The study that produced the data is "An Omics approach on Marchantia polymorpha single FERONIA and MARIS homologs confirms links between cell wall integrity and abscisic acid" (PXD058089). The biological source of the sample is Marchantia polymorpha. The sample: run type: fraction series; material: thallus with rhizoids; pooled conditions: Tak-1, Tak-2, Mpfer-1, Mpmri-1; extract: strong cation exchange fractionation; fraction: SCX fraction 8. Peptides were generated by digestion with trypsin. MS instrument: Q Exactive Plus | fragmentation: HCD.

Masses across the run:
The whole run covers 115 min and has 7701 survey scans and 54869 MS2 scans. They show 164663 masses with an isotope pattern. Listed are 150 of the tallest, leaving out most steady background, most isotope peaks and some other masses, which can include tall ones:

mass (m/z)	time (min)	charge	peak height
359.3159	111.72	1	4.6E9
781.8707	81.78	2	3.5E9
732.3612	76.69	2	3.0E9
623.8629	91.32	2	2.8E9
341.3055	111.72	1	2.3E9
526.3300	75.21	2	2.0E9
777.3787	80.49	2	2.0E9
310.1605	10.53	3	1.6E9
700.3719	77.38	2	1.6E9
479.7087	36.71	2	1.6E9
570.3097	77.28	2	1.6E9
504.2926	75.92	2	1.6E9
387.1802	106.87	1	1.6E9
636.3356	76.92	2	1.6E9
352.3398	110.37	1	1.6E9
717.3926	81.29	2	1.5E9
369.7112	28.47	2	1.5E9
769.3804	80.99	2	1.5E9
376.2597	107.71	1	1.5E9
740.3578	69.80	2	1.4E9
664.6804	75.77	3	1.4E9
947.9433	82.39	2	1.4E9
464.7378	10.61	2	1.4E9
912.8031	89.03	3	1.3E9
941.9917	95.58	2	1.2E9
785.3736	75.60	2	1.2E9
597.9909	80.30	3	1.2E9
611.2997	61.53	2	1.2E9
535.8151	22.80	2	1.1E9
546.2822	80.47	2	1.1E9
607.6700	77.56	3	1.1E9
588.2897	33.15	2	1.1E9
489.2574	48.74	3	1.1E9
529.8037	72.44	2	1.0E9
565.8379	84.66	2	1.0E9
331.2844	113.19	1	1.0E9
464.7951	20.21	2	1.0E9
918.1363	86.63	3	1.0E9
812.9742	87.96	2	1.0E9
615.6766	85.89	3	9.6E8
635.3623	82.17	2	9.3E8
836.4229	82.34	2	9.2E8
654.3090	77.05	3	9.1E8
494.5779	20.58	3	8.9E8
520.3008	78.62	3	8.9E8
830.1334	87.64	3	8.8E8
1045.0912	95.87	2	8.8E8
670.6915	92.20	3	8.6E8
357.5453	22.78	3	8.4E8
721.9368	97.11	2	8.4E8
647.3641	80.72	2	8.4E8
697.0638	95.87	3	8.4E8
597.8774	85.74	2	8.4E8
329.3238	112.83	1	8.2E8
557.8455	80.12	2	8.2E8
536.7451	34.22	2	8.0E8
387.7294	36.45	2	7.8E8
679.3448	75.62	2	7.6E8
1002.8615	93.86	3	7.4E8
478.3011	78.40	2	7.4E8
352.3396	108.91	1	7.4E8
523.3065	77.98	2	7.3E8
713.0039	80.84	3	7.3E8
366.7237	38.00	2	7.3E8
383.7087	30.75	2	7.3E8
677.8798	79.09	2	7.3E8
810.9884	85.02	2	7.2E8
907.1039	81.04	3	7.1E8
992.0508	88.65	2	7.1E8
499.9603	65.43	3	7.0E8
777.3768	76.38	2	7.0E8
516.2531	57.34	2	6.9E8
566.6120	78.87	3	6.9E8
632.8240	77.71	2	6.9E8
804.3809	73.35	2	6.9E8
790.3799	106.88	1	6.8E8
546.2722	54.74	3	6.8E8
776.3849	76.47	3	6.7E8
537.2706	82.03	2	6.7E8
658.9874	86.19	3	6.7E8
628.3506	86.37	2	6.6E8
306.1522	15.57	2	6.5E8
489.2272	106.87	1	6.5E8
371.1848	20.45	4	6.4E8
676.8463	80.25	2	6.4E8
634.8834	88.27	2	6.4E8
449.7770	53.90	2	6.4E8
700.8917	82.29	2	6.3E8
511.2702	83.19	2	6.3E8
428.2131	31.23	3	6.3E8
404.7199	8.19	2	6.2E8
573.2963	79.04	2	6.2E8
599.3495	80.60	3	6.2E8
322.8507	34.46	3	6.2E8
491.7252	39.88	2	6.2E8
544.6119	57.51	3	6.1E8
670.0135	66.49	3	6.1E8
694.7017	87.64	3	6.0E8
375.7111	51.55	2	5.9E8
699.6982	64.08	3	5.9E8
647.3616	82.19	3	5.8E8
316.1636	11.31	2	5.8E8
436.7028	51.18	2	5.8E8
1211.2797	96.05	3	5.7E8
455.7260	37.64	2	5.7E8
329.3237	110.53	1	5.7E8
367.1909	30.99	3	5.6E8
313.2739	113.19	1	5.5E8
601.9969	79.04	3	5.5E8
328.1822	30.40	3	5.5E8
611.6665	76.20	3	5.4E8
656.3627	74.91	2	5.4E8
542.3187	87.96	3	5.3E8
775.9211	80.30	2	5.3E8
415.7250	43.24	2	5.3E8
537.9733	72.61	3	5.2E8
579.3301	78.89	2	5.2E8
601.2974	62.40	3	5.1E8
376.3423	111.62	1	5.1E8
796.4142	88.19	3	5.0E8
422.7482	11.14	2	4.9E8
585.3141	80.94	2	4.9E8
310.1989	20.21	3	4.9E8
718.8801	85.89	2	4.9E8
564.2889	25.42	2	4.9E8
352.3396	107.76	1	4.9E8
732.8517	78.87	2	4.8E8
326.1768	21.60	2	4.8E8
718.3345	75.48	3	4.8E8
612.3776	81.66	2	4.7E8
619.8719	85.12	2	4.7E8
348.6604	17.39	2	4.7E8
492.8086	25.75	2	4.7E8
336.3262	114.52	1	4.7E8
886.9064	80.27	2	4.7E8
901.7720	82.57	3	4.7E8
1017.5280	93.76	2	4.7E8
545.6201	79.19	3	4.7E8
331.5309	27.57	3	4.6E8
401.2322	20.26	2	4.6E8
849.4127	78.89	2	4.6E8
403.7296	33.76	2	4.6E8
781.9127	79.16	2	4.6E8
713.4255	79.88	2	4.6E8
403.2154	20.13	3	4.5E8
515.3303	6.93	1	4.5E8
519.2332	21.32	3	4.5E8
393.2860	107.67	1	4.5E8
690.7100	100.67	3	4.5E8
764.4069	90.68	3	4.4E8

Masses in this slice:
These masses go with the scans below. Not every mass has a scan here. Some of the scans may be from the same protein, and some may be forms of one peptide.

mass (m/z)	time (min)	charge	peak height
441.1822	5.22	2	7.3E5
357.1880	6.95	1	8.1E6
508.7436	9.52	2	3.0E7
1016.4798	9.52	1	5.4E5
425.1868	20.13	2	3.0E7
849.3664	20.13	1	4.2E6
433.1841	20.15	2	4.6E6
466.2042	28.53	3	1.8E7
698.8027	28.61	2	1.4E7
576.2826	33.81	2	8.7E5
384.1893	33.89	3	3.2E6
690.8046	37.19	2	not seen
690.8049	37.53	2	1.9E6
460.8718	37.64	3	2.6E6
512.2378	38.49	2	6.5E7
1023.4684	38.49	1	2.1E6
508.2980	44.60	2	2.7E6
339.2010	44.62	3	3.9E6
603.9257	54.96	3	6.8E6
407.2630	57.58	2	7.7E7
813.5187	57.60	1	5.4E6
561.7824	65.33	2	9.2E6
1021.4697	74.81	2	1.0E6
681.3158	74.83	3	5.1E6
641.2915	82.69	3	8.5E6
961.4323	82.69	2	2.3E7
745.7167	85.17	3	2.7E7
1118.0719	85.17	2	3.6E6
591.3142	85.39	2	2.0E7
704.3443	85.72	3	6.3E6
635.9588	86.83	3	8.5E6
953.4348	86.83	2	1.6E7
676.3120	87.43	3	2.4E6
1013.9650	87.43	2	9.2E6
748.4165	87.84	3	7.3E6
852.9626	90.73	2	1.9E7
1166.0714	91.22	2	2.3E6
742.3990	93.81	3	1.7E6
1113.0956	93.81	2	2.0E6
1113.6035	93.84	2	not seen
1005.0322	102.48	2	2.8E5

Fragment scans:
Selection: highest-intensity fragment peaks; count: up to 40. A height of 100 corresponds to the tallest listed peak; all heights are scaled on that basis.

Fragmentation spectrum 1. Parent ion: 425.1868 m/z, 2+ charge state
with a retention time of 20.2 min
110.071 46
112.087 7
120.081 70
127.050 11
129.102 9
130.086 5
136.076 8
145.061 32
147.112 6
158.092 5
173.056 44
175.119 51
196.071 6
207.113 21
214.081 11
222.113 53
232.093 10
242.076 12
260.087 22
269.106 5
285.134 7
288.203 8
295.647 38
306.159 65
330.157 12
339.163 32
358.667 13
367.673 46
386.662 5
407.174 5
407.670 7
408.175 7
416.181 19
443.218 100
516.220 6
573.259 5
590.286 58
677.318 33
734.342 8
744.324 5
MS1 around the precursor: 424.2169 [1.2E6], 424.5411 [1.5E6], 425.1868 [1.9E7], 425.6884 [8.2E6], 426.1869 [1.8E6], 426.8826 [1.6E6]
Possible identities:
  DGSFHMR	secure
Fragment ions:
443.218 → y3+
120.081 → F immonium
306.159 → y2+
590.286 → y4+
175.119 → y1+
110.071 → H immonium
367.673 → y6++
173.056 → b2+
295.647 → y4++
677.318 → y5+
145.061 → a2+
339.163 → y5++
260.087 → b3+
416.181 → p-H2O++
358.667 → y6-H2O++
242.076 → b3-H2O+
330.157 → y5-H2O++
232.093 → a3+
734.342 → y6+
112.087 → R-NH3 immonium
285.134 → int FH
158.092 → y1-NH3+
269.106 → int HM
573.259 → y4-NH3+

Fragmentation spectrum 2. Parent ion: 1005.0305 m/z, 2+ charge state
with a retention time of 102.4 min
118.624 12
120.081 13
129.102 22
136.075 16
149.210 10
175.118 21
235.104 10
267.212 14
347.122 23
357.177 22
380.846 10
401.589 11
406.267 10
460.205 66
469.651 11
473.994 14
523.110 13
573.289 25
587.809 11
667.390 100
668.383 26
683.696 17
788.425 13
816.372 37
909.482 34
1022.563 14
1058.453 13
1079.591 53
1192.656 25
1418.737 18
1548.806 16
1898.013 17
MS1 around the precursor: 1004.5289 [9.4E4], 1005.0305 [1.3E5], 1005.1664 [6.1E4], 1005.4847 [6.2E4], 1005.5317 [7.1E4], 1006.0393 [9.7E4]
Possible identities: unidentified

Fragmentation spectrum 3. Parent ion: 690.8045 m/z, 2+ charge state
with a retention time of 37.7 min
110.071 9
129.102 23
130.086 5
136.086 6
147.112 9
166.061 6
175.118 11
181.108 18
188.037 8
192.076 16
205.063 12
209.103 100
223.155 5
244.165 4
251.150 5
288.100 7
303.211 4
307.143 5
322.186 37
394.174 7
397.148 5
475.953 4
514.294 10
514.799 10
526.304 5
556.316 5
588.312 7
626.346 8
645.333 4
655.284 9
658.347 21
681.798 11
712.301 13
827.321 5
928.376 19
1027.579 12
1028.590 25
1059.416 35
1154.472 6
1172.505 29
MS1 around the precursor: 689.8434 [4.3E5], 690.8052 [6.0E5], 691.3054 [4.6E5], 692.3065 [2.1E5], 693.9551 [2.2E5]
Possible identities:
  AHIMTDGFNSC(+57.02)K	secure
Fragment ions:
209.103 → b2+
322.186 → b3+
1059.416 → y9+
1172.505 → y10+
129.102 → y1-H2O+
928.376 → y8+
181.108 → a2+
712.301 → y6+
681.798 → p-H2O++
147.112 → y1+
655.284 → y5+
110.071 → H immonium
394.174 → y3+
827.321 → y7+
223.155 → int HI-CO
307.143 → y2+
130.086 → y1-NH3+
251.150 → int HI

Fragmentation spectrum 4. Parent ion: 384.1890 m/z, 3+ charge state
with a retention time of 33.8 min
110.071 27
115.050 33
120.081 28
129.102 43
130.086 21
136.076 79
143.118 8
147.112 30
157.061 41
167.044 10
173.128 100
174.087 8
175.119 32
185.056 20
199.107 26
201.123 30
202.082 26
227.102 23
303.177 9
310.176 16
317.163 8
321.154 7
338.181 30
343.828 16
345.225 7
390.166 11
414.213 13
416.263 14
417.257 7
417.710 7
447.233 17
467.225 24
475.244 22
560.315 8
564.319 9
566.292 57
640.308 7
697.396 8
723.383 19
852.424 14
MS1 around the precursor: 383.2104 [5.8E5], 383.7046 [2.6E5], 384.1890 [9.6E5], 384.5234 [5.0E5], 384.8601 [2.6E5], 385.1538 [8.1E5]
Possible identities:
  SNPEYLHYK	secure
Fragment ions:
136.076 → Y immonium
129.102 → y1-H2O+
147.112 → y1+
110.071 → H immonium
202.082 → b2+
475.244 → y7++
130.086 → y1-NH3+
185.056 → b2-NH3+
723.383 → y5+
447.233 → y3+
310.176 → y2+
852.424 → y6+
414.213 → int YLH
390.166 → int PEY
560.315 → y4+
174.087 → a2+
317.163 → y7+++
417.710 → y6-H2O++
640.308 → int PEYLH

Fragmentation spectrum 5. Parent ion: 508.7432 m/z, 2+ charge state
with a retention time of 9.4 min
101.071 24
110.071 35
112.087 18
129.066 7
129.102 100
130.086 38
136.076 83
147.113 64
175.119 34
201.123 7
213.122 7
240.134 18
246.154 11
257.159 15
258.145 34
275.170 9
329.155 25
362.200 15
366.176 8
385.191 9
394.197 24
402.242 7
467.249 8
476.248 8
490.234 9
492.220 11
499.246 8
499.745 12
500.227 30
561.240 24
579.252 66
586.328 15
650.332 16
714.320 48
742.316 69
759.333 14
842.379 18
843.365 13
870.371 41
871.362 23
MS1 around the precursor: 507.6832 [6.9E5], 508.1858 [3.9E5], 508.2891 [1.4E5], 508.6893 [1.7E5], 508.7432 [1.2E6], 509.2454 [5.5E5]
Possible identities:
  RGDYSYQK	secure
Fragment ions:
129.102 → y1-H2O+
136.076 → Y immonium
742.316 → b6+
579.252 → b5+
147.113 → y1+
714.320 → a6+
870.371 → b7+
130.086 → y1-NH3+
258.145 → y2-NH3+
500.227 → p-NH3++
329.155 → b3+
101.071 → Q immonium
561.240 → b5-H2O+
842.379 → a7+
112.087 → R-NH3 immonium
257.159 → y2-H2O+
492.220 → b4+
275.170 → y2+

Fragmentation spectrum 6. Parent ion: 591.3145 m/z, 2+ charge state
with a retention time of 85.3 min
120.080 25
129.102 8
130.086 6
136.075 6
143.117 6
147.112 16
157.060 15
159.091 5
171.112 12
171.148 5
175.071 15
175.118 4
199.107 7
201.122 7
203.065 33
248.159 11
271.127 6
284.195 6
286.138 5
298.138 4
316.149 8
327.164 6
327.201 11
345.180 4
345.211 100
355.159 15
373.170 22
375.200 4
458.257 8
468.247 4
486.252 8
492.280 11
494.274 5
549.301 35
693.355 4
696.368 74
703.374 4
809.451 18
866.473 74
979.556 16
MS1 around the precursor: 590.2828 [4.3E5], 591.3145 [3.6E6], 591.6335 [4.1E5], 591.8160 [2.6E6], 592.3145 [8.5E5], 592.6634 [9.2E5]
Possible identities:
  SDLGLFGFPTK	secure
Fragment ions:
345.211 → y3+
866.473 → y8+
696.368 → y6+
549.301 → y5+
203.065 → b2+
120.080 → F immonium
373.170 → b4+
809.451 → y7+
147.112 → y1+
979.556 → y9+
175.071 → a2+
355.159 → b4-H2O+
171.112 → int LG
327.201 → y3-H2O+
492.280 → y4+
248.159 → y2+
316.149 → b3+
129.102 → y1-H2O+
486.252 → b5+
458.257 → a5+
199.107 → int PT
143.117 → int LG-CO
130.086 → y1-NH3+
284.195 → int LGL
286.138 → int DLG
468.247 → b5-H2O+
298.138 → b3-H2O+
375.200 → int GLFG

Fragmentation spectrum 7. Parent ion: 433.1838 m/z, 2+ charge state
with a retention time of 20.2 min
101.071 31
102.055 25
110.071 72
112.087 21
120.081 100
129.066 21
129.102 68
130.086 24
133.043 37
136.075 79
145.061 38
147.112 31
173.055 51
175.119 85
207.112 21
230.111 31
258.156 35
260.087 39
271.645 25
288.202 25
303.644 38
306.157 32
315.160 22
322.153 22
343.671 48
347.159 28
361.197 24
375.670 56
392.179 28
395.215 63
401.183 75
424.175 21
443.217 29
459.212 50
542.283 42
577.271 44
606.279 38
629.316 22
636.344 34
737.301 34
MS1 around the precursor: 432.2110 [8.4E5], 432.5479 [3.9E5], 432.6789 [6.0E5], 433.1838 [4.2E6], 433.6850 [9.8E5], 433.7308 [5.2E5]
Compared with scan 1, this peptide measures about 15.99 Da heavier. Recurring here: that scan's b2+, b3+ and y1+. Moved by the same mass, divided by the ion's charge: scan 1's y2+ to 322.153, y3+ to 459.212, y4+ to 606.279, y4++ to 303.644, y5++ to 347.159.
Possible identities:
  DGSFHM(+15.99)R	secure
Fragment ions:
120.081 → F immonium
175.119 → y1+
401.183 → p-CH4SO++
110.071 → H immonium
395.215 → y3-CH4SO+
375.670 → y6++
173.055 → b2+
459.212 → y3+
343.671 → y6-CH4SO++
542.283 → y4-CH4SO+
260.087 → b3+
303.644 → y4++
606.279 → y4+
145.061 → a2+
258.156 → y2-CH4SO+
347.159 → y5++
271.645 → y4-CH4SO++
629.316 → y5-CH4SO+
322.153 → y2+
315.160 → y5-CH4SO++
112.087 → R-NH3 immonium
424.175 → p-H2O++

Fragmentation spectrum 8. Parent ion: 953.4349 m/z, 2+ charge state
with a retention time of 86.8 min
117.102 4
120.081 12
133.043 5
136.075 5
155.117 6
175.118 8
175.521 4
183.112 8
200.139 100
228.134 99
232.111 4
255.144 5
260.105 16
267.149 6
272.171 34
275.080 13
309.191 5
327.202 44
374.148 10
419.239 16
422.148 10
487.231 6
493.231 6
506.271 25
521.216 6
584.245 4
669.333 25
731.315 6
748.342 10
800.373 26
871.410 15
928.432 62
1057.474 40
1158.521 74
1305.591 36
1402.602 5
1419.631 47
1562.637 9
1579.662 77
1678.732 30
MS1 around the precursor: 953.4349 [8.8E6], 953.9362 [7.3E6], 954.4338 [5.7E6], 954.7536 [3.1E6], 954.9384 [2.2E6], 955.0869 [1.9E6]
Possible identities:
  NIVC(+57.02)NFTEGAMYSFPR	secure
Fragment ions:
200.139 → a2+
228.134 → b2+
1579.662 → y13+
1158.521 → y10+
928.432 → y8+
1419.631 → y12+
327.202 → b3+
1057.474 → y9+
1305.591 → y11+
272.171 → y2+
1678.732 → y14+
800.373 → y6+
669.333 → y5+
506.271 → y4+
419.239 → y3+
260.105 → int VC(+57.02)
871.410 → y7+
275.080 → int C(+57.02)N
120.081 → F immonium
748.342 → b6+
422.148 → int C(+57.02)NF
374.148 → int VC(+57.02)N
1562.637 → y13-NH3+
175.118 → y1+
487.231 → b4+
521.216 → int VC(+57.02)NF
731.315 → b6-NH3+
255.144 → y2-NH3+
136.075 → Y immonium
1402.602 → y12-NH3+
133.043 → C(cam) immonium
309.191 → b3-H2O+
232.111 → int VC(+57.02)-CO
584.245 → b5-NH3+

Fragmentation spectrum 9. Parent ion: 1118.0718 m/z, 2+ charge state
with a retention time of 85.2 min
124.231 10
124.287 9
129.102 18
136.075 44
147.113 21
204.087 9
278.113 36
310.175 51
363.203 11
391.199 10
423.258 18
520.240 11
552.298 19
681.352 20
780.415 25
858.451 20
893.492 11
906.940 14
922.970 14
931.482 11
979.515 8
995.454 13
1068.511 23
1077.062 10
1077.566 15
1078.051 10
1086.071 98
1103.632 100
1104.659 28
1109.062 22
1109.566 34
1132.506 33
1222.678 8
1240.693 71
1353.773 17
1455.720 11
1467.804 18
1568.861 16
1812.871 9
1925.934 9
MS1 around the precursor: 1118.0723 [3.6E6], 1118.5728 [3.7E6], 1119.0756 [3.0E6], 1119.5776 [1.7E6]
Possible identities:
  GGYLEM(+15.99)TNIHPLIVEELYK	secure
Fragment ions:
1103.632 → y9+
1086.071 → p-CH4SO++
1240.693 → y10+
310.175 → y2+
136.075 → Y immonium
278.113 → b3+
1109.566 → p-NH3++
1132.506 → b10+
780.415 → y6+
1068.511 → b10-CH4SO+
1109.062 → p-H2O++
147.113 → y1+
681.352 → y5+
858.451 → y14++
552.298 → y4+
1467.804 → y12+
129.102 → y1-H2O+
423.258 → y3+
1353.773 → y11+
1568.861 → y13+
906.940 → b16++
922.970 → y15++
995.454 → b9+
363.203 → a4+
520.240 → b5+
1455.720 → b13+
893.492 → y7+
391.199 → b4+
1925.934 → b17+
1812.871 → b16+
979.515 → y16++
1222.678 → y10-H2O+

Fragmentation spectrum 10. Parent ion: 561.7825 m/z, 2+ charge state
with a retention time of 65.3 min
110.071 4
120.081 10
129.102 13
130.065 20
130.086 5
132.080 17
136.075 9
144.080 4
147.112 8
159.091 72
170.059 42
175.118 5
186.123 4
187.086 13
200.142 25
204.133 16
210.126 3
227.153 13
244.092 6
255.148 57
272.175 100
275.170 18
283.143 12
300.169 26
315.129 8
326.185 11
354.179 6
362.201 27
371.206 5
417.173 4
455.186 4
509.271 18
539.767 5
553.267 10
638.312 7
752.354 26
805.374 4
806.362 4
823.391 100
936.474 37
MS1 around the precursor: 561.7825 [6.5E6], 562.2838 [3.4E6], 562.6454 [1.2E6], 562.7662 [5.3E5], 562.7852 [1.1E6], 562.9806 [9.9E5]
Possible identities:
  WLANEFSAGK	secure
Fragment ions:
823.391 → y8+
272.175 → a2+
159.091 → W immonium
936.474 → y9+
362.201 → y4+
752.354 → y7+
300.169 → b2+
275.170 → y3+
509.271 → y5+
204.133 → y2+
129.102 → y1-H2O+
120.081 → F immonium
553.267 → p-NH3++
315.129 → int ANE
147.112 → y1+
638.312 → y6+
244.092 → int NE
371.206 → b3+
130.086 → y1-NH3+
805.374 → y8-H2O+
186.123 → y2-H2O+
806.362 → y8-NH3+

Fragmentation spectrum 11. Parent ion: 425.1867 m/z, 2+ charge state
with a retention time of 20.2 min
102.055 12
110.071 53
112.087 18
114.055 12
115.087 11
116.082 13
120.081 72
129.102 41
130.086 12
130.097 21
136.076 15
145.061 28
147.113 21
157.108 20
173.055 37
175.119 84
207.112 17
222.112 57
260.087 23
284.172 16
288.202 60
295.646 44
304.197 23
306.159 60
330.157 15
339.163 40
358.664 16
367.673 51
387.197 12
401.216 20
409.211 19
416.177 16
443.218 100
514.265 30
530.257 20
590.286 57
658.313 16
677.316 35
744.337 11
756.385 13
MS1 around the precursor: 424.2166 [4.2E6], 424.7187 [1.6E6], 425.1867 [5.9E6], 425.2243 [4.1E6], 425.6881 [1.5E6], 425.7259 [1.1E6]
Same precursor as scan 1 and at about the same time. Recurring here: scan 1's y1+, y2+, y3+, y4+, y4++, y5+, y5++ and y6++.
Possible identities:
  DGSFHMR	secure
Fragment ions:
443.218 → y3+
175.119 → y1+
120.081 → F immonium
306.159 → y2+
590.286 → y4+
110.071 → H immonium
367.673 → y6++
295.646 → y4++
339.163 → y5++
173.055 → b2+
677.316 → y5+
145.061 → a2+
260.087 → b3+
157.108 → y1-H2O+
112.087 → R-NH3 immonium
358.664 → y6-H2O++
416.177 → p-H2O++
330.157 → y5-H2O++

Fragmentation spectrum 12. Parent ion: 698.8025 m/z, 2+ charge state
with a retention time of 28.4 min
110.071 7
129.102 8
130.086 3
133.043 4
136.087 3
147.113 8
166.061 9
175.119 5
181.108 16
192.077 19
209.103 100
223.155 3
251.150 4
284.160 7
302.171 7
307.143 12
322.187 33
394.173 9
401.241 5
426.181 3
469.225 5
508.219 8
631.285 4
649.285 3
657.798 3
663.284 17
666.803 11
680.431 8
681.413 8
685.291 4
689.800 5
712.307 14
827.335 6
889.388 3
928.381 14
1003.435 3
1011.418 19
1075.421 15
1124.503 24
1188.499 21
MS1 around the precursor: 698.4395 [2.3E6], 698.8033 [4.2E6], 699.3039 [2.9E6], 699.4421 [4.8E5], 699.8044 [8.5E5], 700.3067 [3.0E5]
Against scan 3, this peptide measures about 16.00 Da heavier. The peaks in common include scan 3's b2+, b3+, y1+, y2+, y3+, y6+, y7+ and y8+. Moved by the same mass: scan 3's y9+ to 1075.421, y10+ to 1188.499.
Possible identities:
  AHIM(+15.99)TDGFNSC(+57.02)K	secure
Fragment ions:
209.103 → b2+
322.187 → b3+
1124.503 → y10-CH4SO+
1188.499 → y10+
1011.418 → y9-CH4SO+
663.284 → y11++
181.108 → a2+
1075.421 → y9+
928.381 → y8+
712.307 → y6+
307.143 → y2+
666.803 → p-CH4SO++
394.173 → y3+
508.219 → y4+
129.102 → y1-H2O+
147.113 → y1+
110.071 → H immonium
827.335 → y7+
469.225 → b4+
689.800 → p-H2O++
631.285 → y11-CH4SO++
133.043 → C(cam) immonium
685.291 → b6+
251.150 → int HI
223.155 → int HI-CO
889.388 → b8+
1003.435 → b9+
130.086 → y1-NH3+

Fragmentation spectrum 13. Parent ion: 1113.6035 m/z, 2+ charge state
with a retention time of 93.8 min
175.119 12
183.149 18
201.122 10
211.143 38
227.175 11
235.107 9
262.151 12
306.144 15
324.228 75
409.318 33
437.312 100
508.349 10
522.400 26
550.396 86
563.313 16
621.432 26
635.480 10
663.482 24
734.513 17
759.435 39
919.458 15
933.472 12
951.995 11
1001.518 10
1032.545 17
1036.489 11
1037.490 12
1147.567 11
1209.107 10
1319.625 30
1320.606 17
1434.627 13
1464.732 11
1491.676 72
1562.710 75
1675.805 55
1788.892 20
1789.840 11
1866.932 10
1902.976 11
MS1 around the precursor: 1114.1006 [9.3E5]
Possible identities:
  IPLLIIAGDGDDLC(+57.02)PVSTISR with an M+1 precursor	probable
Fragment ions:
437.312 → b4+
550.396 → b5+
324.228 → b3+
1562.710 → y15+
1491.676 → y14+
1675.805 → y16+
759.435 → y7+
211.143 → b2+
409.318 → a4+
1319.625 → y12+
621.432 → int PLLIIA
522.400 → a5+
663.482 → b6+
1788.892 → y17+
183.149 → a2+
734.513 → b7+
1032.545 → y9+
563.313 → y5+
919.458 → y8+
262.151 → y2+
175.119 → y1+
1147.567 → y10+
227.175 → int LL
635.480 → a6+
201.122 → int IS

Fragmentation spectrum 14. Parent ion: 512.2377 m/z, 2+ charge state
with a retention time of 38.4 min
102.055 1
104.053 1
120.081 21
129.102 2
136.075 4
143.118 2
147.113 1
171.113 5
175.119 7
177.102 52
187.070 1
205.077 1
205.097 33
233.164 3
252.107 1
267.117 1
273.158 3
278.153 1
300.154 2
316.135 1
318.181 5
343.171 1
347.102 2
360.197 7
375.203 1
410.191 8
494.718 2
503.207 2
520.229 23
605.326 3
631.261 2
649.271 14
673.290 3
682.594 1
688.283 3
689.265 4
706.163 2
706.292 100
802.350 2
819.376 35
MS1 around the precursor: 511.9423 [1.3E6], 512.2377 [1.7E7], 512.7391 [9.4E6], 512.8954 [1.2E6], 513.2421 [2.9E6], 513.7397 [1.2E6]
Possible identities:
  GFLGEC(+57.02)GQR	secure
Fragment ions:
706.292 → y6+
177.102 → a2+
819.376 → y7+
205.097 → b2+
520.229 → y4+
120.081 → F immonium
649.271 → y5+
410.191 → y7++
360.197 → y3+
175.119 → y1+
318.181 → b3+
171.113 → int LG
689.265 → y6-NH3+
688.283 → y6-H2O+
503.207 → y4-NH3+
300.154 → int LGE
143.118 → int LG-CO
631.261 → y5-H2O+
347.102 → int GEC(+57.02)
802.350 → y7-NH3+
102.055 → E immonium
343.171 → y3-NH3+
252.107 → y4-NH3++
316.135 → y5-H2O++
375.203 → b4+
187.070 → int GE

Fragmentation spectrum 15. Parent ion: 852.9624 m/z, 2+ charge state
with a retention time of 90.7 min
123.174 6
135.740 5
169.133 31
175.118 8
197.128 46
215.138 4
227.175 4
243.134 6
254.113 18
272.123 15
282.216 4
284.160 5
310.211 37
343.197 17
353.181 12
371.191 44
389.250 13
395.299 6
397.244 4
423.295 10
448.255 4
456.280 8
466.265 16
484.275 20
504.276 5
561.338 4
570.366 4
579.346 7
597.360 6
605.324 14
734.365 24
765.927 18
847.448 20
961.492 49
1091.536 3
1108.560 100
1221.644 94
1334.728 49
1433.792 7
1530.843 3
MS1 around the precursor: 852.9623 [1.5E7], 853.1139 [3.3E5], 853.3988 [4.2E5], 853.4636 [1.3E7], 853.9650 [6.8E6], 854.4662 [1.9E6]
Possible identities:
  SSPVILFNLETDTLR	secure
Fragment ions:
1108.560 → y9+
1221.644 → y10+
961.492 → y8+
1334.728 → y11+
197.128 → int PV
371.191 → b4+
310.211 → int PVI
169.133 → int PV-CO
734.365 → y6+
847.448 → y7+
484.275 → b5+
254.113 → b3-H2O+
765.927 → y13++
343.197 → a4+
466.265 → b5-H2O+
272.123 → b3+
605.324 → y5+
389.250 → y3+
353.181 → b4-H2O+
423.295 → int PVIL
175.118 → y1+
456.280 → a5+
1433.792 → y12+
579.346 → b6-H2O+
597.360 → b6+
243.134 → int LE
504.276 → y4+
284.160 → int SPV
227.175 → int IL
397.244 → int SPVI
570.366 → int PVILF
215.138 → int TL
1091.536 → y9-NH3+
1530.843 → y13+

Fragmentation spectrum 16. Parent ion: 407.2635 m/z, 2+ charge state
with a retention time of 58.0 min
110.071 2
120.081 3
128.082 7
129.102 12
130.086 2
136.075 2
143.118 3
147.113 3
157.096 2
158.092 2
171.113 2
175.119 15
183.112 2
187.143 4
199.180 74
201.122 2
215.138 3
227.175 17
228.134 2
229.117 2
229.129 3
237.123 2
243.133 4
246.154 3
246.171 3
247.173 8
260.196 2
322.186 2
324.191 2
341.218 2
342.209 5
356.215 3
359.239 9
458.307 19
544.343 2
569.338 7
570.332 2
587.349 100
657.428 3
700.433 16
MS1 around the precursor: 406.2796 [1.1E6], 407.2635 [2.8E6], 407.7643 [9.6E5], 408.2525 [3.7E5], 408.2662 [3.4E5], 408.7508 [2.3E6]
Possible identities:
  LIEVLAR	secure
Fragment ions:
587.349 → y5+
199.180 → a2+
458.307 → y4+
227.175 → b2+
700.433 → y6+
175.119 → y1+
359.239 → y3+
569.338 → y5-H2O+
342.209 → y3-NH3+
243.133 → int IE
246.154 → y2+
215.138 → int IE-CO
229.129 → y2-NH3+
356.215 → b3+
201.122 → int EV-CO
158.092 → y1-NH3+
229.117 → int EV

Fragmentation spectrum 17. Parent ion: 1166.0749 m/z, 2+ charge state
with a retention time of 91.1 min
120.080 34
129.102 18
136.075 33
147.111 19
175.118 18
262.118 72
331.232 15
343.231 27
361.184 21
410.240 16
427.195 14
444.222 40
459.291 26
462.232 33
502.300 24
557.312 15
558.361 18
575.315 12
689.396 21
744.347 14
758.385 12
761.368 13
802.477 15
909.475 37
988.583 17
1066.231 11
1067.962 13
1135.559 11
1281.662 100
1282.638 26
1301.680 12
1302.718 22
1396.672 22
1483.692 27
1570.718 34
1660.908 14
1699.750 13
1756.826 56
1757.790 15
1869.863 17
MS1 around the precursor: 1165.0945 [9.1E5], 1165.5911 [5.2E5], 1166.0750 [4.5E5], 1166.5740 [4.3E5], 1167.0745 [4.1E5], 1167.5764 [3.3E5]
Possible identities:
  FNVTLGESSDPFQGYMVQAIK	secure
Fragment ions:
1281.662 → y11+
262.118 → b2+
1756.826 → y16+
444.222 → b4-H2O+
909.475 → y8+
1570.718 → y14+
120.080 → F immonium
136.075 → Y immonium
462.232 → b4+
1483.692 → y13+
459.291 → y4+
1396.672 → y12+
361.184 → b3+
689.396 → y6+
147.111 → y1+
558.361 → y5+
129.102 → y1-H2O+
1869.863 → y17+
557.312 → b5-H2O+
331.232 → y3+
744.347 → b7-NH3+
761.368 → b7+
575.315 → b5+

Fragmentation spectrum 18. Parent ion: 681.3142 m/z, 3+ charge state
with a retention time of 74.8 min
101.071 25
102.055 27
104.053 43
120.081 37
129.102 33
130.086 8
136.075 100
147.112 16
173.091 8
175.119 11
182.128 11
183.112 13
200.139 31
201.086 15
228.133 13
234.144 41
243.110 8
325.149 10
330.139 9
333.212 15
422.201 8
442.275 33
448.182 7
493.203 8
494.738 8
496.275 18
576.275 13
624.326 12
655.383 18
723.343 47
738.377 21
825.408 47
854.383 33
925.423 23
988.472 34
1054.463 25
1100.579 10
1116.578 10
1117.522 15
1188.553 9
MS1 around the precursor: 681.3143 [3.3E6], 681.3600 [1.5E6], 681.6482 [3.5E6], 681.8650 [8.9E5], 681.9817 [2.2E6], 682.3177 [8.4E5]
Possible identities:
  KFNDAFMAEYSNQYVSK	secure
Fragment ions:
136.075 → Y immonium
825.408 → y7+
723.343 → b6+
104.053 → M immonium
234.144 → y2+
120.081 → F immonium
988.472 → y8+
129.102 → y1-H2O+
854.383 → b7+
102.055 → E immonium
101.071 → Q immonium
1054.463 → b9+
925.423 → b8+
738.377 → y6+
496.275 → y4+
147.112 → y1+
333.212 → y3+
1117.522 → y9+
201.086 → int AE
576.275 → b5+
1188.553 → y10+
330.139 → int SNQ
130.086 → y1-NH3+
243.110 → int NQ
494.738 → y8++
493.203 → int YSNQ
173.091 → int AE-CO
448.182 → int FNDA

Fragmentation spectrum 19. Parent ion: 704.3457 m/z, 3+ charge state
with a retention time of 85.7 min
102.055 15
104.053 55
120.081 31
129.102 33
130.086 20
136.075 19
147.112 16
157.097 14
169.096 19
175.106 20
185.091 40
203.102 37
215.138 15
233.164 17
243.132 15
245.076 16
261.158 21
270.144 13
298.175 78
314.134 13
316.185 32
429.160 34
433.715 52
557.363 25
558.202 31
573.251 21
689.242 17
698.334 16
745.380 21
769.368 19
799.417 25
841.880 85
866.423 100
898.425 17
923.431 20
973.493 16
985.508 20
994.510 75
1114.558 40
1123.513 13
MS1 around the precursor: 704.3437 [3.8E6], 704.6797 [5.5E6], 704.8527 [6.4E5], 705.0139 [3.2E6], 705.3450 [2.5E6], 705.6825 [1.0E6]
Possible identities:
  TTILPSEDEMPAMMAAFKK	probable
Fragment ions:
841.880 → y15++
298.175 → b3-H2O+
994.510 → y9+
104.053 → M immonium
185.091 → b2-H2O+
203.102 → b2+
429.160 → int PSED
129.102 → y1-H2O+
316.185 → b3+
120.081 → F immonium
558.202 → int PSEDE
573.251 → int PAMMAA
130.086 → y1-NH3+
175.106 → a2+
169.096 → int PA
898.425 → y16++
689.242 → int PSEDEM
245.076 → int ED
698.334 → p-H2O+++
147.112 → y1+
102.055 → E immonium
215.138 → int TI
314.134 → int PSE

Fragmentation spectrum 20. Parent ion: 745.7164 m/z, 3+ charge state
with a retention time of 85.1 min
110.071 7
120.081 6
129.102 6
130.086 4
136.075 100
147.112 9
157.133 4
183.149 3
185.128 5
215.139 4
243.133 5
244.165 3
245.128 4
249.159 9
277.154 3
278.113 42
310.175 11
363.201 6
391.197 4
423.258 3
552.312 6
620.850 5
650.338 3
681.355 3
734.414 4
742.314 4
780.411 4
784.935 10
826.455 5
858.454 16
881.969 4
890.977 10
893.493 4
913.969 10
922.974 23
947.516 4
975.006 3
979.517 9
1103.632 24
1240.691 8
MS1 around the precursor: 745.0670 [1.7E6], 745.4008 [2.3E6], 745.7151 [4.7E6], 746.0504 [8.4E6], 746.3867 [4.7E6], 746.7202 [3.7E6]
Same neutral mass as scan 9, at another charge and at about the same time. Shared peaks include that scan's y3+, y6+, y7+, y9+, y10+, y14++, y15++ and y16++.
Possible identities:
  GGYLEM(+15.99)TNIHPLIVEELYK	secure
Fragment ions:
136.075 → Y immonium
278.113 → b3+
1103.632 → y9+
922.974 → y15++
858.454 → y14++
310.175 → y2+
784.935 → y13++
890.977 → y15-CH4SO++
913.969 → y15-H2O++
249.159 → int YL-CO
979.517 → y16++
147.112 → y1+
1240.691 → y10+
110.071 → H immonium
129.102 → y1-H2O+
363.201 → a4+
826.455 → y14-CH4SO++
243.133 → int LE
620.850 → y10++
215.139 → int LE-CO
947.516 → y16-CH4SO++
391.197 → b4+
780.411 → y6+
130.086 → y1-NH3+
734.414 → y12++
893.493 → y7+
423.258 → y3+
277.154 → int YL

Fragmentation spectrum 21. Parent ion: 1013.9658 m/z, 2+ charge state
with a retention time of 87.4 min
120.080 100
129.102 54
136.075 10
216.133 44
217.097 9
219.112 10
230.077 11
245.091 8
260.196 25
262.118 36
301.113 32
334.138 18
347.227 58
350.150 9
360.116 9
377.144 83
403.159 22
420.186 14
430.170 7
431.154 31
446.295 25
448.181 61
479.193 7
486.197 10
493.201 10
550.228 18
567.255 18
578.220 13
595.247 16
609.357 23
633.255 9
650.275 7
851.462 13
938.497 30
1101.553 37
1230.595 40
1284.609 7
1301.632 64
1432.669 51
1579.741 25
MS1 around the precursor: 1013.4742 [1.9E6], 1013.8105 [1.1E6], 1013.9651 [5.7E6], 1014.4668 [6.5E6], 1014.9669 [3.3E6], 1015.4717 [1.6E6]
Possible identities:
  FNDAFMAEYSNQYVSKL	secure
Fragment ions:
120.080 → F immonium
377.144 → b3+
1301.632 → y11+
448.181 → b4+
347.227 → y3+
1432.669 → y12+
216.133 → int SK
1230.595 → y10+
1101.553 → y9+
262.118 → b2+
301.113 → int NDA
431.154 → b4-NH3+
938.497 → y8+
260.196 → y2+
446.295 → y4+
1579.741 → y13+
609.357 → y5+
334.138 → int DAF
567.255 → a5+
595.247 → b5+
420.186 → a4+
851.462 → y7+
578.220 → b5-NH3+
230.077 → int ND
493.201 → int YSNQ
219.112 → int AF
136.075 → Y immonium
350.150 → int AFM
360.116 → b3-NH3+
245.091 → b2-NH3+
479.193 → int FMAE
430.170 → b4-H2O+
1284.609 → y11-NH3+

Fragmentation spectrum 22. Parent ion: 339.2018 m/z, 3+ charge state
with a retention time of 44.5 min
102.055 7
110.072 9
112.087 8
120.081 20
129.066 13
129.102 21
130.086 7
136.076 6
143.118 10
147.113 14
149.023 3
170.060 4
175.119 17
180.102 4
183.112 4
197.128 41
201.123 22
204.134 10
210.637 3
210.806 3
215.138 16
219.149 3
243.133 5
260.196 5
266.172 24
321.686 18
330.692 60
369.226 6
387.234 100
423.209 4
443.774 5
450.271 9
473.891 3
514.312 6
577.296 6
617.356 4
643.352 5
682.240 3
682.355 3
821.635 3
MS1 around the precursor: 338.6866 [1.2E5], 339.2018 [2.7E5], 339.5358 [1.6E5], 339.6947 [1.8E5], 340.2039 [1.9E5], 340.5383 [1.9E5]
Possible identities:
  EILESLRR	probable
Fragment ions:
387.234 → y6++
330.692 → y5++
266.172 → y4++
201.123 → int SL
321.686 → y5-H2O++
175.119 → y1+
215.138 → a2+
112.087 → R-NH3 immonium
102.055 → a1+
514.312 → y4-NH3+
643.352 → y5-NH3+
243.133 → b2+
443.774 → y7++
183.112 → int SL-H2O

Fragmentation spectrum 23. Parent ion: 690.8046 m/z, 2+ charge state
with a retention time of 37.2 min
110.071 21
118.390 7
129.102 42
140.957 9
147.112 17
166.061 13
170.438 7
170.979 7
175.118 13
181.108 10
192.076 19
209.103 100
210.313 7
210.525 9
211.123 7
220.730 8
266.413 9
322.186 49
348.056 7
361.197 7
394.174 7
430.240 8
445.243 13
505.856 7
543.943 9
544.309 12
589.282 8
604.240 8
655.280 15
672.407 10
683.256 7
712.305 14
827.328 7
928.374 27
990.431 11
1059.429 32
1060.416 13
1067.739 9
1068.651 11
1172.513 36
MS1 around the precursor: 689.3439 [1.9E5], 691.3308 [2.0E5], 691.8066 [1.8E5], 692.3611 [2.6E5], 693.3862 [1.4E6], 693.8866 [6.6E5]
Same precursor as scan 3. Recurring here: scan 3's y1+, y3+, y5+, y6+, y7+, y8+, y9+ and y10+.
Possible identities:
  AHIMTDGFNSC(+57.02)K	secure
Fragment ions:
209.103 → b2+
322.186 → b3+
129.102 → y1-H2O+
1172.513 → y10+
1059.429 → y9+
928.374 → y8+
110.071 → H immonium
147.112 → y1+
655.280 → y5+
712.305 → y6+
181.108 → a2+
827.328 → y7+
394.174 → y3+

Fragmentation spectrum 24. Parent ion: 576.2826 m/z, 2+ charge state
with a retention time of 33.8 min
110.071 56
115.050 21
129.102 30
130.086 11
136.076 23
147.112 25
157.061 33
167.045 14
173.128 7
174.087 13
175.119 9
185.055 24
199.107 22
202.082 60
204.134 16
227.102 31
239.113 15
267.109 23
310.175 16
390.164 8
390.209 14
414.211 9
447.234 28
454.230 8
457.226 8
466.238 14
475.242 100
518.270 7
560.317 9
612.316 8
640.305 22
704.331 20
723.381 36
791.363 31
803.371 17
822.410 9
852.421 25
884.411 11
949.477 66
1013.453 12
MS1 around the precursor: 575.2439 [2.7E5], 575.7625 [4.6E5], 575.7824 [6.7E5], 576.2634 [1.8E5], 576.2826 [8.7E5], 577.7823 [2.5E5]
Possible identities:
  SNPEYLHYK with an M+1 precursor	secure
Fragment ions:
475.242 → y7++
949.477 → y7+
202.082 → b2+
110.071 → H immonium
723.381 → y5+
227.102 → int PE
129.102 → y1-H2O+
447.234 → y3+
147.112 → y1+
852.421 → y6+
185.055 → b2-NH3+
136.076 → Y immonium
199.107 → int PE-CO
640.305 → int PEYLH
704.331 → b6+
803.371 → int PEYLHY
310.175 → y2+
466.238 → y7-H2O++
174.087 → a2+
130.086 → y1-NH3+
414.211 → int YLH
560.317 → y4+
390.164 → int PEY

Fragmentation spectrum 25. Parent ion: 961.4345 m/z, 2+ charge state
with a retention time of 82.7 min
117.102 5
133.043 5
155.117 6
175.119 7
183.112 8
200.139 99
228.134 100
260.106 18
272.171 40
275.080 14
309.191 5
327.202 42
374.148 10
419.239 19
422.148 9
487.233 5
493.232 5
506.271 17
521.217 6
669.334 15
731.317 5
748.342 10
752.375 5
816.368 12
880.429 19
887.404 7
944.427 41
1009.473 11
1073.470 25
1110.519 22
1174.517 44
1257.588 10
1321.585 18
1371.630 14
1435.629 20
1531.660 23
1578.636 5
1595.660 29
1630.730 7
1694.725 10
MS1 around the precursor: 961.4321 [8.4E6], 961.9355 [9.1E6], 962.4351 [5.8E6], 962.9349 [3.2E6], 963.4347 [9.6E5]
Against scan 8, this peptide measures about 16.00 Da heavier. Shared peaks include scan 8's b3+, b4+, b6+, y1+, y2+, y3+, y4+ and y5+. Moved by the same mass: scan 8's y6+ to 816.368, y7+ to 887.404, y8+ to 944.427, y9+ to 1073.470, y10+ to 1174.517.
Possible identities:
  NIVC(+57.02)NFTEGAM(+15.99)YSFPR	secure
Fragment ions:
228.134 → b2+
200.139 → a2+
1174.517 → y10+
327.202 → b3+
944.427 → y8+
272.171 → y2+
1595.660 → y13+
1073.470 → y9+
1531.660 → y13-CH4SO+
1110.519 → y10-CH4SO+
1435.629 → y12+
419.239 → y3+
880.429 → y8-CH4SO+
1321.585 → y11+
260.106 → int VC(+57.02)
506.271 → y4+
669.334 → y5+
275.080 → int C(+57.02)N
1371.630 → y12-CH4SO+
816.368 → y6+
1009.473 → y9-CH4SO+
748.342 → b6+
374.148 → int VC(+57.02)N
1257.588 → y11-CH4SO+
1694.725 → y14+
422.148 → int C(+57.02)NF
175.119 → y1+
887.404 → y7+
1630.730 → y14-CH4SO+
521.217 → int VC(+57.02)NF
731.317 → b6-NH3+
487.233 → b4+
1578.636 → y13-NH3+
133.043 → C(cam) immonium
752.375 → y6-CH4SO+
309.191 → b3-H2O+

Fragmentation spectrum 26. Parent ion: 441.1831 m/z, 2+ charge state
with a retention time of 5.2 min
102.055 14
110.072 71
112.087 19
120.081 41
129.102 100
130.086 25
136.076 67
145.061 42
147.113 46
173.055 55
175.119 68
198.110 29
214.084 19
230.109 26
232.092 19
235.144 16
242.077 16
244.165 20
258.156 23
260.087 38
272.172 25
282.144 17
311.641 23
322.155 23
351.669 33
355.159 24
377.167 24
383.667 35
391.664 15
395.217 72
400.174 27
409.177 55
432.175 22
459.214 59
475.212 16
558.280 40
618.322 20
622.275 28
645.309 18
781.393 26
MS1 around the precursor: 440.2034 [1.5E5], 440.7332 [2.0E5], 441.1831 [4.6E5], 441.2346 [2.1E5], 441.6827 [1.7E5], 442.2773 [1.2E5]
Possible identities:
  DGSFH(+15.99)M(+15.99)R	outside chance
Fragment ions:
110.072 → H immonium
175.119 → y1+
173.055 → b2+
145.061 → a2+
120.081 → F immonium
558.280 → y4-CH4SO+
260.087 → b3+
383.667 → y6++
351.669 → y6-CH4SO++
622.275 → y4+
355.159 → y5++
322.155 → y2+
311.641 → y4++
258.156 → y2-CH4SO+
432.175 → p-H2O++
112.087 → R-NH3 immonium
232.092 → a3+
645.309 → y5-CH4SO+
475.212 → y3+
242.077 → b3-H2O+

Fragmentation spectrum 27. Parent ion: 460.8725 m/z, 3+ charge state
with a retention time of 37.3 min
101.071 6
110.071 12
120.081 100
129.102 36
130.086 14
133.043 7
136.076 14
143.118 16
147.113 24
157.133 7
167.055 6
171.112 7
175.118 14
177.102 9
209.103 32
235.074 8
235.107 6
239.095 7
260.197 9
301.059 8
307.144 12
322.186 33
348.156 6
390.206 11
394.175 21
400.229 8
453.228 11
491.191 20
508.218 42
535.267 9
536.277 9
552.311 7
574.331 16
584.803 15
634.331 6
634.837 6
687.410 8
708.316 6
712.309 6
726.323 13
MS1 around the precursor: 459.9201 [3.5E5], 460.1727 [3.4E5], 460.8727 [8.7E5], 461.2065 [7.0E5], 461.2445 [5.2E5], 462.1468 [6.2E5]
Same neutral mass as scan 23, at another charge and at about the same time. Shared peaks include that scan's b2+, b3+, y1+, y3+ and y6+.
Possible identities:
  AHIMTDGFNSC(+57.02)K	secure
Fragment ions:
120.081 → F immonium
508.218 → y4+
129.102 → y1-H2O+
322.186 → b3+
209.103 → b2+
147.113 → y1+
394.175 → y3+
491.191 → y4-NH3+
130.086 → y1-NH3+
726.323 → b7+
307.144 → y2+
110.071 → H immonium
453.228 → b4+
133.043 → C(cam) immonium
708.316 → b7-H2O+
712.309 → y6+

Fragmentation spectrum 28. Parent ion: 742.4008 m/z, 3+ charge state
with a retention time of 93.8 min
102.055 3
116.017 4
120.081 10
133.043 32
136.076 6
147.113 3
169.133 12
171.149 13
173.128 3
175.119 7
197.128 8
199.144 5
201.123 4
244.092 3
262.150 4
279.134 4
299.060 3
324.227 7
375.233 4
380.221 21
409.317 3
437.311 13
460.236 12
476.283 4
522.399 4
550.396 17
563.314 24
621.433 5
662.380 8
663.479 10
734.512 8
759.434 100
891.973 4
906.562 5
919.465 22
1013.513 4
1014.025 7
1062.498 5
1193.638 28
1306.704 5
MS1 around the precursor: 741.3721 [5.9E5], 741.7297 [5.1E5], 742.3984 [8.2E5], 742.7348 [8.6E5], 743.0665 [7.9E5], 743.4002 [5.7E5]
Possible identities:
  IPLLIIAGDGDDLC(+57.02)PVSTISR	secure
Fragment ions:
759.434 → y7+
133.043 → C(cam) immonium
1193.638 → b12+
563.314 → y5+
919.465 → y8+
380.221 → y7++
550.396 → b5+
437.311 → b4+
460.236 → y8++
169.133 → int PV-CO
663.479 → b6+
734.512 → b7+
662.380 → y6+
197.128 → int PV
324.227 → b3+
175.119 → y1+
906.562 → b9+
621.433 → int PLLIIA
201.123 → int IS
476.283 → y4+
262.150 → y2+
375.233 → y3+
522.399 → a5+
409.317 → a4+
244.092 → int AGD
173.128 → int IS-CO

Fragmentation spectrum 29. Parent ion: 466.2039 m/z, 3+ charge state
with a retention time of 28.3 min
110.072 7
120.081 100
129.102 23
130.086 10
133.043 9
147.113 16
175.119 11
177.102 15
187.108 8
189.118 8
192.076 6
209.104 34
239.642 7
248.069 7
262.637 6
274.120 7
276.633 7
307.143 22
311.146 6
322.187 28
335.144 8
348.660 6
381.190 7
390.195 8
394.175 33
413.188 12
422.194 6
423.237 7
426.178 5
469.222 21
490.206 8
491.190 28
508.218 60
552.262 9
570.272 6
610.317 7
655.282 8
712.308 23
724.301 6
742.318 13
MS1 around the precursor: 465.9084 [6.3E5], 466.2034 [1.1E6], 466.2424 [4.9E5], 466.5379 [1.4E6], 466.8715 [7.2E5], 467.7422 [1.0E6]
The same neutral mass as scan 12, at another charge and at about the same time. The peaks in common include that scan's b2+, b3+, b4+, y1+, y2+, y3+, y4+ and y6+.
Possible identities:
  AHIM(+15.99)TDGFNSC(+57.02)K	secure
Fragment ions:
120.081 → F immonium
508.218 → y4+
209.104 → b2+
394.175 → y3+
322.187 → b3+
491.190 → y4-NH3+
129.102 → y1-H2O+
712.308 → y6+
307.143 → y2+
469.222 → b4+
147.113 → y1+
742.318 → b7+
130.086 → y1-NH3+
133.043 → C(cam) immonium
552.262 → b5-H2O+
490.206 → y4-H2O+
655.282 → y5+
276.633 → b5-H2O++
110.072 → H immonium
248.069 → int SC(+57.02)
724.301 → b7-H2O+
570.272 → b5+

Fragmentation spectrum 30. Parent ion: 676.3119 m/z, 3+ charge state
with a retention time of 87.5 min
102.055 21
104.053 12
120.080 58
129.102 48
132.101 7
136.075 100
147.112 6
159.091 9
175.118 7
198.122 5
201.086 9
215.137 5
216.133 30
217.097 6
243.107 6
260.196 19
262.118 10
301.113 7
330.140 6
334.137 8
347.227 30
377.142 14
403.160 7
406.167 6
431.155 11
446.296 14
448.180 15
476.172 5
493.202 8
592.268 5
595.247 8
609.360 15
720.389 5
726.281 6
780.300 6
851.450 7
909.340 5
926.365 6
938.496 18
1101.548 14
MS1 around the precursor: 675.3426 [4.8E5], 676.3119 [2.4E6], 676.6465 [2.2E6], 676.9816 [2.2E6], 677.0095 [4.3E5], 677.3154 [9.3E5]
The same neutral mass as scan 21, in a different charge state and at about the same time. Shared peaks include that scan's b5+, y2+, y3+, y4+, y5+, y7+, y8+ and y9+.
Possible identities:
  FNDAFMAEYSNQYVSKL	secure
Fragment ions:
136.075 → Y immonium
120.080 → F immonium
216.133 → int SK
347.227 → y3+
102.055 → E immonium
260.196 → y2+
938.496 → y8+
448.180 → b4+
609.360 → y5+
446.296 → y4+
1101.548 → y9+
377.142 → b3+
104.053 → M immonium
431.155 → b4-NH3+
262.118 → b2+
201.086 → int AE
334.137 → int DAF
493.202 → int YSNQ
595.247 → b5+
132.101 → y1+
851.450 → y7+
301.113 → int NDA
243.107 → int NQ
926.365 → b8+
780.300 → b7-NH3+
330.140 → int SNQ
406.167 → int NQY
726.281 → b6+
215.137 → y4-NH3++
909.340 → b8-NH3+
198.122 → int SK-H2O
720.389 → y6-NH3+

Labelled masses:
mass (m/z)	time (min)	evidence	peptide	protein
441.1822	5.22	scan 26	DGSFH(+15.99)M(+15.99)R (only a guess)	Aminotransferase class I/classII large domain-containing protein (A0A176WKI5), if the peptide is right
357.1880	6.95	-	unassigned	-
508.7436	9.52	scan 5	RGDYSYQK	Aminotransferase class I/classII large domain-containing protein (A0A176WKI5)
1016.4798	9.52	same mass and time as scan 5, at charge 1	RGDYSYQK	Aminotransferase class I/classII large domain-containing protein (A0A176WKI5)
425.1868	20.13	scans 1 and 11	DGSFHMR	Aminotransferase class I/classII large domain-containing protein (A0A176WKI5)
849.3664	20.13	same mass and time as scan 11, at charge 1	DGSFHMR	Aminotransferase class I/classII large domain-containing protein (A0A176WKI5)
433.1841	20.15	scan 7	DGSFHM(+15.99)R	Aminotransferase class I/classII large domain-containing protein (A0A176WKI5)
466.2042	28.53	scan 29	AHIM(+15.99)TDGFNSC(+57.02)K	Aminotransferase class I/classII large domain-containing protein (A0A176WKI5)
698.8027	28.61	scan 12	AHIM(+15.99)TDGFNSC(+57.02)K	Aminotransferase class I/classII large domain-containing protein (A0A176WKI5)
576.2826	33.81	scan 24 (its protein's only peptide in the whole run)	SNPEYLHYK with an M+1 precursor	Steroid 5-alpha reductase C-terminal domain-containing protein (A0A176VM54) (rests on one peptide)
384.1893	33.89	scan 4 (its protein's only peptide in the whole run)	SNPEYLHYK	Steroid 5-alpha reductase C-terminal domain-containing protein (A0A176VM54) (rests on one peptide)
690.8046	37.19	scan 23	AHIMTDGFNSC(+57.02)K	Aminotransferase class I/classII large domain-containing protein (A0A176WKI5)
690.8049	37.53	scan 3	AHIMTDGFNSC(+57.02)K	Aminotransferase class I/classII large domain-containing protein (A0A176WKI5)
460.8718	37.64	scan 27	AHIMTDGFNSC(+57.02)K	Aminotransferase class I/classII large domain-containing protein (A0A176WKI5)
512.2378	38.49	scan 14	GFLGEC(+57.02)GQR	Aminotransferase class I/classII large domain-containing protein (A0A176WKI5)
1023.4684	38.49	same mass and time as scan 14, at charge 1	GFLGEC(+57.02)GQR	Aminotransferase class I/classII large domain-containing protein (A0A176WKI5)
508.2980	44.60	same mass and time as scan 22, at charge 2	EILESLRR	Aminotransferase class I/classII large domain-containing protein (A0A176WKI5)
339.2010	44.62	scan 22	EILESLRR	Aminotransferase class I/classII large domain-containing protein (A0A176WKI5)
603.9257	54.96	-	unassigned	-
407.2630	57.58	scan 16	LIEVLAR	Carboxymethylenebutenolidase homolog (A0A176W084)
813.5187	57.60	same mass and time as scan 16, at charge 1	LIEVLAR	Carboxymethylenebutenolidase homolog (A0A176W084)
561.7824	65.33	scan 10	WLANEFSAGK	Carboxymethylenebutenolidase homolog (A0A176W084)
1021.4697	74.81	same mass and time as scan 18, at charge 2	KFNDAFMAEYSNQYVSK	Aminotransferase class I/classII large domain-containing protein (A0A176WKI5)
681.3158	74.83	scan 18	KFNDAFMAEYSNQYVSK	Aminotransferase class I/classII large domain-containing protein (A0A176WKI5)
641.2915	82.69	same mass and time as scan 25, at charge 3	NIVC(+57.02)NFTEGAM(+15.99)YSFPR	Aminotransferase class I/classII large domain-containing protein (A0A176WKI5)
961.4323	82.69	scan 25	NIVC(+57.02)NFTEGAM(+15.99)YSFPR	Aminotransferase class I/classII large domain-containing protein (A0A176WKI5)
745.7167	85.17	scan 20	GGYLEM(+15.99)TNIHPLIVEELYK	Aminotransferase class I/classII large domain-containing protein (A0A176WKI5)
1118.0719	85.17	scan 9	GGYLEM(+15.99)TNIHPLIVEELYK	Aminotransferase class I/classII large domain-containing protein (A0A176WKI5)
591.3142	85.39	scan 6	SDLGLFGFPTK	DUF1995 domain-containing protein (A0A176WC18)
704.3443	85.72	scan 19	TTILPSEDEMPAMMAAFKK	Aminotransferase class I/classII large domain-containing protein (A0A176WKI5)
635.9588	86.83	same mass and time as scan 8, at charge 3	NIVC(+57.02)NFTEGAMYSFPR	Aminotransferase class I/classII large domain-containing protein (A0A176WKI5)
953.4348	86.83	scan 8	NIVC(+57.02)NFTEGAMYSFPR	Aminotransferase class I/classII large domain-containing protein (A0A176WKI5)
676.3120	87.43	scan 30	FNDAFMAEYSNQYVSKL	Aminotransferase class I/classII large domain-containing protein (A0A176WKI5)
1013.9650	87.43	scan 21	FNDAFMAEYSNQYVSKL	Aminotransferase class I/classII large domain-containing protein (A0A176WKI5)
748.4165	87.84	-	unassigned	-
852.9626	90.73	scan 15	SSPVILFNLETDTLR	DUF1995 domain-containing protein (A0A176WC18)
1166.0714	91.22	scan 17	FNVTLGESSDPFQGYMVQAIK	Carboxymethylenebutenolidase homolog (A0A176W084)
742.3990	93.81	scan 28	IPLLIIAGDGDDLC(+57.02)PVSTISR	Carboxymethylenebutenolidase homolog (A0A176W084)
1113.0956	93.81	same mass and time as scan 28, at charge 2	IPLLIIAGDGDDLC(+57.02)PVSTISR	Carboxymethylenebutenolidase homolog (A0A176W084)
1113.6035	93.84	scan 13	IPLLIIAGDGDDLC(+57.02)PVSTISR with an M+1 precursor	Carboxymethylenebutenolidase homolog (A0A176W084)
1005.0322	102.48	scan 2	unassigned	-

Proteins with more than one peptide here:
- Scans 1, 3, 5, 7, 8, 9, 11, 12, 14, 18, 19, 20, 21, 22, 23, 25, 27, 29 and 30: 10 peptides of Aminotransferase class I/classII large domain-containing protein (AXG93_4689s1670, A0A176WKI5). These scans cover residues 293-320, 345-352, 359-366, 368-395 and 439-481 of its 481 residues. Scan 26 may belong here too.
- Scans 6 and 15: 2 peptides of DUF1995 domain-containing protein (AXG93_773s1730, A0A176WC18). These scans cover residues 248-273 of its 390 residues.
- Scans 10, 13, 16, 17 and 28: 4 peptides of Carboxymethylenebutenolidase homolog (AXG93_1712s1090, A0A176W084). These scans cover residues 113-133, 210-219, 232-238 and 265-285 of its 339 residues.